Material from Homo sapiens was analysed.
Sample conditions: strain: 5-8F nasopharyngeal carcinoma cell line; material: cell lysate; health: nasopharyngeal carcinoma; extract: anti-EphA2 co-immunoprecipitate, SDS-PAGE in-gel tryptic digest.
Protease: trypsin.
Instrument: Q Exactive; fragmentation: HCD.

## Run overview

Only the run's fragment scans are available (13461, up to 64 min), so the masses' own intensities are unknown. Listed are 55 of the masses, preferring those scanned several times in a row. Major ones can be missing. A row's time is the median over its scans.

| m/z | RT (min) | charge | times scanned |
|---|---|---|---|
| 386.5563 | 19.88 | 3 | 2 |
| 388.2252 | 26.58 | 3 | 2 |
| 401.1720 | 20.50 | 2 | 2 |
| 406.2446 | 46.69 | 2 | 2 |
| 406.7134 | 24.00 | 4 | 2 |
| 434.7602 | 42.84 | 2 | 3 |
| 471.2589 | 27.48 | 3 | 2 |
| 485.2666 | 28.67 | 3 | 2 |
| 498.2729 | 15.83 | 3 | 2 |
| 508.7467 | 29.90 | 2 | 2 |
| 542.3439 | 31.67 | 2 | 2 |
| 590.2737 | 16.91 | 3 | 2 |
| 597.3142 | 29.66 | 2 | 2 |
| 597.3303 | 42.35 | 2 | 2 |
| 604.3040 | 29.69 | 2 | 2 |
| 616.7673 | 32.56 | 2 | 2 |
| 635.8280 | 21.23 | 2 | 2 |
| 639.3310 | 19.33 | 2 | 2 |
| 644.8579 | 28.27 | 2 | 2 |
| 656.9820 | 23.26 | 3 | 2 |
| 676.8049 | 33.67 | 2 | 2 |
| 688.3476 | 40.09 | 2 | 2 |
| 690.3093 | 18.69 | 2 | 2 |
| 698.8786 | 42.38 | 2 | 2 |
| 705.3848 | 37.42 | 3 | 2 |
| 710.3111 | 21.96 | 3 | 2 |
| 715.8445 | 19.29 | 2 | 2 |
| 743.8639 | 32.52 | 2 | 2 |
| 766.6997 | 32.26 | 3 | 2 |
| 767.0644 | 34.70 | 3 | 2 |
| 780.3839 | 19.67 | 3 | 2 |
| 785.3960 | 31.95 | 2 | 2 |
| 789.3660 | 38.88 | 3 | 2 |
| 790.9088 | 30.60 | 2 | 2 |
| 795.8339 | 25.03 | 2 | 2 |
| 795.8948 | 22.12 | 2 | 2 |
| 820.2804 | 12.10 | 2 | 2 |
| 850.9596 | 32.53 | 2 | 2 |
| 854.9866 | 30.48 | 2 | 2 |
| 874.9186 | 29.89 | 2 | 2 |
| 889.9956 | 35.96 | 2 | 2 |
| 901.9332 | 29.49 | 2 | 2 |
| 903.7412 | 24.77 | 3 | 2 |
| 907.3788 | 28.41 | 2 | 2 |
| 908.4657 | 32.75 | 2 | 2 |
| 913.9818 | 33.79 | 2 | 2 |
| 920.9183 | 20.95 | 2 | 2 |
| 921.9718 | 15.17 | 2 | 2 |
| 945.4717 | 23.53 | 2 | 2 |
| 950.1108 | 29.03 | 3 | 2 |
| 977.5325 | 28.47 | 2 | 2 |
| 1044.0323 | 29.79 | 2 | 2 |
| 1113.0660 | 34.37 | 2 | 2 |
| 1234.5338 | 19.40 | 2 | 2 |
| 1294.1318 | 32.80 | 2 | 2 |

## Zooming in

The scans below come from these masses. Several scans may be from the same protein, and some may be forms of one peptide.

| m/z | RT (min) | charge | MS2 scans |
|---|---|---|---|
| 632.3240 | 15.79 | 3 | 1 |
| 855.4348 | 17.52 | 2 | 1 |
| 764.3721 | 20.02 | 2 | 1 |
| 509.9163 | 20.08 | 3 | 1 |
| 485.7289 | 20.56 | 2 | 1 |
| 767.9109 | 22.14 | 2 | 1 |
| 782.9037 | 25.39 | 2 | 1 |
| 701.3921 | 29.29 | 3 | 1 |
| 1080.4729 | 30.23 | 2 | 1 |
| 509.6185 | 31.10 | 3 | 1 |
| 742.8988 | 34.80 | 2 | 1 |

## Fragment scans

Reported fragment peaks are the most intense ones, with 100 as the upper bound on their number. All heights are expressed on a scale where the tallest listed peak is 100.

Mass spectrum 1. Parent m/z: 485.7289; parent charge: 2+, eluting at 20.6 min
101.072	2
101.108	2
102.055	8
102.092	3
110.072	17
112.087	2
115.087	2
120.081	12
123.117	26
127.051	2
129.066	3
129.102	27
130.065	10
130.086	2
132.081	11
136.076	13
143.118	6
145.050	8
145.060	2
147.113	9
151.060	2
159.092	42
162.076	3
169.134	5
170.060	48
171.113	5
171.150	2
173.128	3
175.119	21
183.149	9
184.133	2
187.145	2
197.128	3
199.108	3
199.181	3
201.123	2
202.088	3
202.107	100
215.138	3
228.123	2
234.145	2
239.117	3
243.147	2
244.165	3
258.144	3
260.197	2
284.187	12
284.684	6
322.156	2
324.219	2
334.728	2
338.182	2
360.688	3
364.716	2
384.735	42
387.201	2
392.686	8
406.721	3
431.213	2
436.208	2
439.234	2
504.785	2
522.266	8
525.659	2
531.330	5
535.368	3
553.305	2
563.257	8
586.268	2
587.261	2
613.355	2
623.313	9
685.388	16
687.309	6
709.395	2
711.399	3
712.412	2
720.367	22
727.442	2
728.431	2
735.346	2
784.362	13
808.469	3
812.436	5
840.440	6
Interpreted peaks:
112.087,imm(R-17)
136.076,imm(Y)
159.092,imm(W)
175.119,y1
338.182,y2
360.688,y6-64^2
392.686,y6^2
439.234,y3
522.266,y4-64
586.268,y4
623.313,y5-64
687.309,y5
720.367,y6-64
784.362,y6
Possible identities:
* WPTM(ox)TYR (firm, 99%)
Source protein: Activating signal cointegrator 1 complex subunit 3 (ASCC3, Q8N3C0)

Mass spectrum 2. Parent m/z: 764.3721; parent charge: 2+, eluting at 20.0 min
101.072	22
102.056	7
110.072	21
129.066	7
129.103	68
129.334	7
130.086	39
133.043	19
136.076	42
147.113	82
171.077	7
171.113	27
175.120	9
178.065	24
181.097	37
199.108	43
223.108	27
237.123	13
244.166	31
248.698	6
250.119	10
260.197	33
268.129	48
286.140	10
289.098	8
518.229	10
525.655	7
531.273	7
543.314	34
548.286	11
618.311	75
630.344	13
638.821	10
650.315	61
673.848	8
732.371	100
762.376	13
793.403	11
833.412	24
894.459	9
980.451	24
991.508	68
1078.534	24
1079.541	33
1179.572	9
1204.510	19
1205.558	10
Interpreted peaks:
101.072,imm(Q)
129.103,y1-18
130.086,y1-17
133.043,imm(C(cam))
136.076,imm(Y)
147.113,y1
260.197,y2
548.286,y4
618.311,y10-64^2
650.315,y10^2
732.371,p-64^2
762.376,b6
833.412,b7
980.451,b8
Possible identities:
* LDDRVYAM(ox)C(cam)QIK (firm, 99%)
Source protein: Protein transport protein Sec24B (SEC24B, O95487)

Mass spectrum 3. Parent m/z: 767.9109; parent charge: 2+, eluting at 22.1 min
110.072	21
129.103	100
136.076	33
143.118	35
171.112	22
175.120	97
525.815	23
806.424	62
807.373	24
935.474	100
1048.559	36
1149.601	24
Interpreted peaks:
143.118,a2
171.112,b2
175.120,y1
806.424,y7
935.474,y8
1048.559,y9
1149.601,y10
Possible identities:
* GITNTLEESSSLKR (good, 90%)
Source protein: DNA excision repair protein ERCC-5 (ERCC5, P28715)

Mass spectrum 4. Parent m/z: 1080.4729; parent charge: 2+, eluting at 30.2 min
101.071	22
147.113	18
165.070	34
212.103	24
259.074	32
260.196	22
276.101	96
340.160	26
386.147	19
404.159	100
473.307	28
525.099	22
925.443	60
Interpreted peaks:
101.071,imm(Q)
147.113,y1
212.103,b2-64
259.074,b2-17
260.196,y2
276.101,b2
340.160,b3-64
386.147,b3-18
404.159,b3
473.307,y4
925.443,y7
Possible identities:
* M(ox)QQLNNM(ox)DEVC(cam)YENVLK (good, 90%)
Source protein: Activating signal cointegrator 1 complex subunit 3 (ASCC3, Q8N3C0)

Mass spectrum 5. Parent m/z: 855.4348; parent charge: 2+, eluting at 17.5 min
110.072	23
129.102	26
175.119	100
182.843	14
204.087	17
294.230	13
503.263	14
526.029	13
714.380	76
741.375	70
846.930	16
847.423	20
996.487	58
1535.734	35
Interpreted peaks:
110.072,imm(H)
175.119,y1
503.263,y4
714.380,b6
741.375,y13^2
846.930,p-17^2
996.487,y9
1535.734,b14
Possible identities:
* IDRLTDEGAVHVNDR (good, 90%)
Source protein: Protein transport protein Sec24B (SEC24B, O95487)

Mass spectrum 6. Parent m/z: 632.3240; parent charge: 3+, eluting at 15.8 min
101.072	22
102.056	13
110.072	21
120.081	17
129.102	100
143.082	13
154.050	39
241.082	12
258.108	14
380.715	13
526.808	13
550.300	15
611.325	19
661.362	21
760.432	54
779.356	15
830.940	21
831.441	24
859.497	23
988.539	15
Interpreted peaks:
101.072,imm(Q)
102.056,imm(E)
129.102,y1-18
380.715,y7^2
661.362,y6
760.432,y7
779.356,b7
830.940,y15^2
831.441,y15^2+i
859.497,y8
988.539,y9
Possible identities:
* SM(ox)KDTSIQEVVSRPSSK (good, 90%)
Source protein: MAP7 domain-containing protein 3 (MAP7D3, Q8IWC1)

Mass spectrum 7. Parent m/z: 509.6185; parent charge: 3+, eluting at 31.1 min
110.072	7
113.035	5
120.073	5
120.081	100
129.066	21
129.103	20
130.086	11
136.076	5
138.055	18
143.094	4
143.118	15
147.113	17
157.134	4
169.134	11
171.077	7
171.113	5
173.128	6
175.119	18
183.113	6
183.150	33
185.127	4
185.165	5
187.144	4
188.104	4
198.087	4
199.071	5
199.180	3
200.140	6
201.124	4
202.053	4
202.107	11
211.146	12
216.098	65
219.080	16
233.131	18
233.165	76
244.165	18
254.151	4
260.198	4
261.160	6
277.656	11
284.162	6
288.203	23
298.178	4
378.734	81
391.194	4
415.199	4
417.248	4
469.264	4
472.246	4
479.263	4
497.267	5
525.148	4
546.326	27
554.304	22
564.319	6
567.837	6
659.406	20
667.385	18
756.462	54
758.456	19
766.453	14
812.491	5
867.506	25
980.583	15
Interpreted peaks:
110.072,imm(H)
175.119,y1
188.104,a2
198.087,b2-18
199.071,b2-17
216.098,b2
277.656,y4^2
288.203,y2
417.248,y3
479.263,internal VLHE
554.304,y4
564.319,y9^2
667.385,y5
766.453,y6
867.506,y7
980.583,y8
Possible identities:
* TNIAM(ox)LTVLHEIR (firm, 99%)
Source protein: Activating signal cointegrator 1 complex subunit 3 (ASCC3, Q8N3C0)

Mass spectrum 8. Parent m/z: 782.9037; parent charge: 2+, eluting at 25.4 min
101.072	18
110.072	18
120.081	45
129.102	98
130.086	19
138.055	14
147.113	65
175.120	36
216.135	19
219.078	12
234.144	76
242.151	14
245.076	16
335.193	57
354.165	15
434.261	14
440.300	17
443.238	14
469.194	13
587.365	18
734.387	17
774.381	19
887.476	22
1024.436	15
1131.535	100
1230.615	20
Interpreted peaks:
101.072,imm(Q)
120.081,imm(F)
129.102,y1-18
130.086,y1-17
147.113,y1
216.135,y2-18
234.144,y2
245.076,internal DE
335.193,y3
434.261,y4
440.300,b4
587.365,b5
774.381,p-17^2
887.476,b8
1131.535,b10
1230.615,b11
Possible identities:
* RIGIFGQDEDVTSK (firm, 99%)
Source protein: Sarcoplasmic/endoplasmic reticulum calcium ATPase 2 (ATP2A2, P16615)

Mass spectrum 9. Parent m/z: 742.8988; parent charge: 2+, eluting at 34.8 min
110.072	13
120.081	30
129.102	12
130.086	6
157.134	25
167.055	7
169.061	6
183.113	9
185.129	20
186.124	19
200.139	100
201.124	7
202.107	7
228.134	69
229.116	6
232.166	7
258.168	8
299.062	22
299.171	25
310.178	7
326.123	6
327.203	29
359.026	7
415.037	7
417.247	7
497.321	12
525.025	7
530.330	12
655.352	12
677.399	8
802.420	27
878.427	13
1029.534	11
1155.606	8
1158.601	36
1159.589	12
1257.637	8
Interpreted peaks:
110.072,imm(H)
120.081,imm(F)
129.102,y1-18
130.086,y1-17
200.139,a2
201.124,internal VE-28
228.134,b2
229.116,internal VE
310.178,b3-17
327.203,b3
655.352,y6
802.420,y7
1158.601,y10
Possible identities:
* NLVENLFSNGHIK (good, 90%)
Source protein: Activating signal cointegrator 1 complex subunit 3 (ASCC3, Q8N3C0)

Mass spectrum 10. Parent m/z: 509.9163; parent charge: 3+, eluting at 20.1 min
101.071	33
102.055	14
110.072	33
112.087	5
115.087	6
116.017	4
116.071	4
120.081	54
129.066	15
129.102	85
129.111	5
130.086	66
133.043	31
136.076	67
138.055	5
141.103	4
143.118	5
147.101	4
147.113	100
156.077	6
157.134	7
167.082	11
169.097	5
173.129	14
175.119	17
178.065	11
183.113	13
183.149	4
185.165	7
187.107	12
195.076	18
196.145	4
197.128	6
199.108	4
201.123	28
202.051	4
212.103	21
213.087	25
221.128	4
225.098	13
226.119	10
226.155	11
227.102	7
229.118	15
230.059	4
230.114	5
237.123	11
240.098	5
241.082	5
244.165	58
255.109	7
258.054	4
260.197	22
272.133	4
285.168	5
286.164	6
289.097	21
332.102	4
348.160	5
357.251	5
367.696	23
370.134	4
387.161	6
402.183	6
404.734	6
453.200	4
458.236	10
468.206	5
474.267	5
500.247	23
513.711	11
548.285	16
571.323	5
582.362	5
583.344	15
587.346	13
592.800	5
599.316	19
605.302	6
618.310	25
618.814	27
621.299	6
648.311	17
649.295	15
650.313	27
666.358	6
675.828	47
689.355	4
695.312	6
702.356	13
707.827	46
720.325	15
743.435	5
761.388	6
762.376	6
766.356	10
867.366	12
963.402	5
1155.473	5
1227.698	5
Same neutral mass as scan 2, at another charge and at about the same time. Shared peaks include that scan's b6, y1, y2, y4 and y10^2.
Interpreted peaks:
101.071,imm(Q)
112.087,imm(R-17)
129.102,y1-18
130.086,y1-17
133.043,imm(C(cam))
136.076,imm(Y)
147.113,y1
201.123,a2
229.118,b2
260.197,y2
387.161,internal DDR
402.183,internal C(cam)QI
500.247,b4
548.285,y4
571.323,a5
592.800,y9^2
599.316,b5
618.310,y10-64^2
618.814,y10-64^2+i
650.313,y10^2
675.828,y11-64^2
702.356,y6-64
707.827,y11^2
762.376,b6
766.356,y6
Possible identities:
* LDDRVYAM(ox)C(cam)QIK (firm, 99%)
Source protein: Protein transport protein Sec24B (SEC24B, O95487)

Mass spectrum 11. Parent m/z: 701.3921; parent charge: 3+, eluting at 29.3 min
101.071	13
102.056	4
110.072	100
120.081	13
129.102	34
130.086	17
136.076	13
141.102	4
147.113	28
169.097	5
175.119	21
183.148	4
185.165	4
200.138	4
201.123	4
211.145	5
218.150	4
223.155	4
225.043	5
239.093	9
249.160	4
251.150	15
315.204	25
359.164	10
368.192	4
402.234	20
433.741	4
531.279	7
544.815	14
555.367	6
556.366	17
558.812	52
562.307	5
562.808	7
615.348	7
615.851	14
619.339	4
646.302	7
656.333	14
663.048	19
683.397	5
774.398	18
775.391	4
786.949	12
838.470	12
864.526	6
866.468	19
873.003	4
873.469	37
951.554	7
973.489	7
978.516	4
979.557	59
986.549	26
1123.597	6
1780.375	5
Interpreted peaks:
102.056,imm(E)
110.072,imm(H)
129.102,y1-18
130.086,y1-17
141.102,internal PA-28
147.113,y1
169.097,internal PA
183.148,internal PL-28
200.138,y2-18
201.123,y2-17
211.145,internal PL
218.150,y2
223.155,internal LH-28
251.150,internal LH
315.204,y3
359.164,b3
368.192,b7-18^2
402.234,y4
433.741,b8^2
531.279,y5
558.812,b10^2
562.307,y10^2
562.808,y10^2+i
615.348,b11^2
646.302,y6
656.333,b6
663.048,y18^3
774.398,y7
866.468,b8
873.469,y8
951.554,a9
978.516,b18^2
979.557,b9
986.549,y9
1123.597,y10
Possible identities:
* DSRPLSPILHIVKDESPAK (firm, 99%)
Source protein: Protein transport protein Sec24B (SEC24B, O95487)

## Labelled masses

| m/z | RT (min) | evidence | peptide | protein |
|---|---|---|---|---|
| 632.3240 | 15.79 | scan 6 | SM(ox)KDTSIQEVVSRPSSK | MAP7D3 |
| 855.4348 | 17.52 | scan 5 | IDRLTDEGAVHVNDR | SEC24B |
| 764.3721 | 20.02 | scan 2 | LDDRVYAM(ox)C(cam)QIK | SEC24B |
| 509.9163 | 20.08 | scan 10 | LDDRVYAM(ox)C(cam)QIK | SEC24B |
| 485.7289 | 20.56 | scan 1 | WPTM(ox)TYR | ASCC3 |
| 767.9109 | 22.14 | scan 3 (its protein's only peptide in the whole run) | GITNTLEESSSLKR | ERCC5 (rests on one peptide) |
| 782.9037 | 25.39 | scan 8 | RIGIFGQDEDVTSK | ATP2A2 |
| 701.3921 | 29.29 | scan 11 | DSRPLSPILHIVKDESPAK | SEC24B |
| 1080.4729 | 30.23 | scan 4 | M(ox)QQLNNM(ox)DEVC(cam)YENVLK | ASCC3 |
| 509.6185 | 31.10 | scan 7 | TNIAM(ox)LTVLHEIR | ASCC3 |
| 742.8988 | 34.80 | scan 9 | NLVENLFSNGHIK | ASCC3 |

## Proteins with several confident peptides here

- Scans 1, 4, 7 and 9: 4 peptides of Activating signal cointegrator 1 complex subunit 3 (ASCC3, Q8N3C0). These scans cover residues 506-518, 694-710, 792-804 and 1102-1108 of its 2202 residues.
- Scans 2, 5, 10 and 11: 3 peptides of Protein transport protein Sec24B (SEC24B, O95487). These scans cover residues 1095-1106, 1124-1138 and 1219-1237 of its 1268 residues.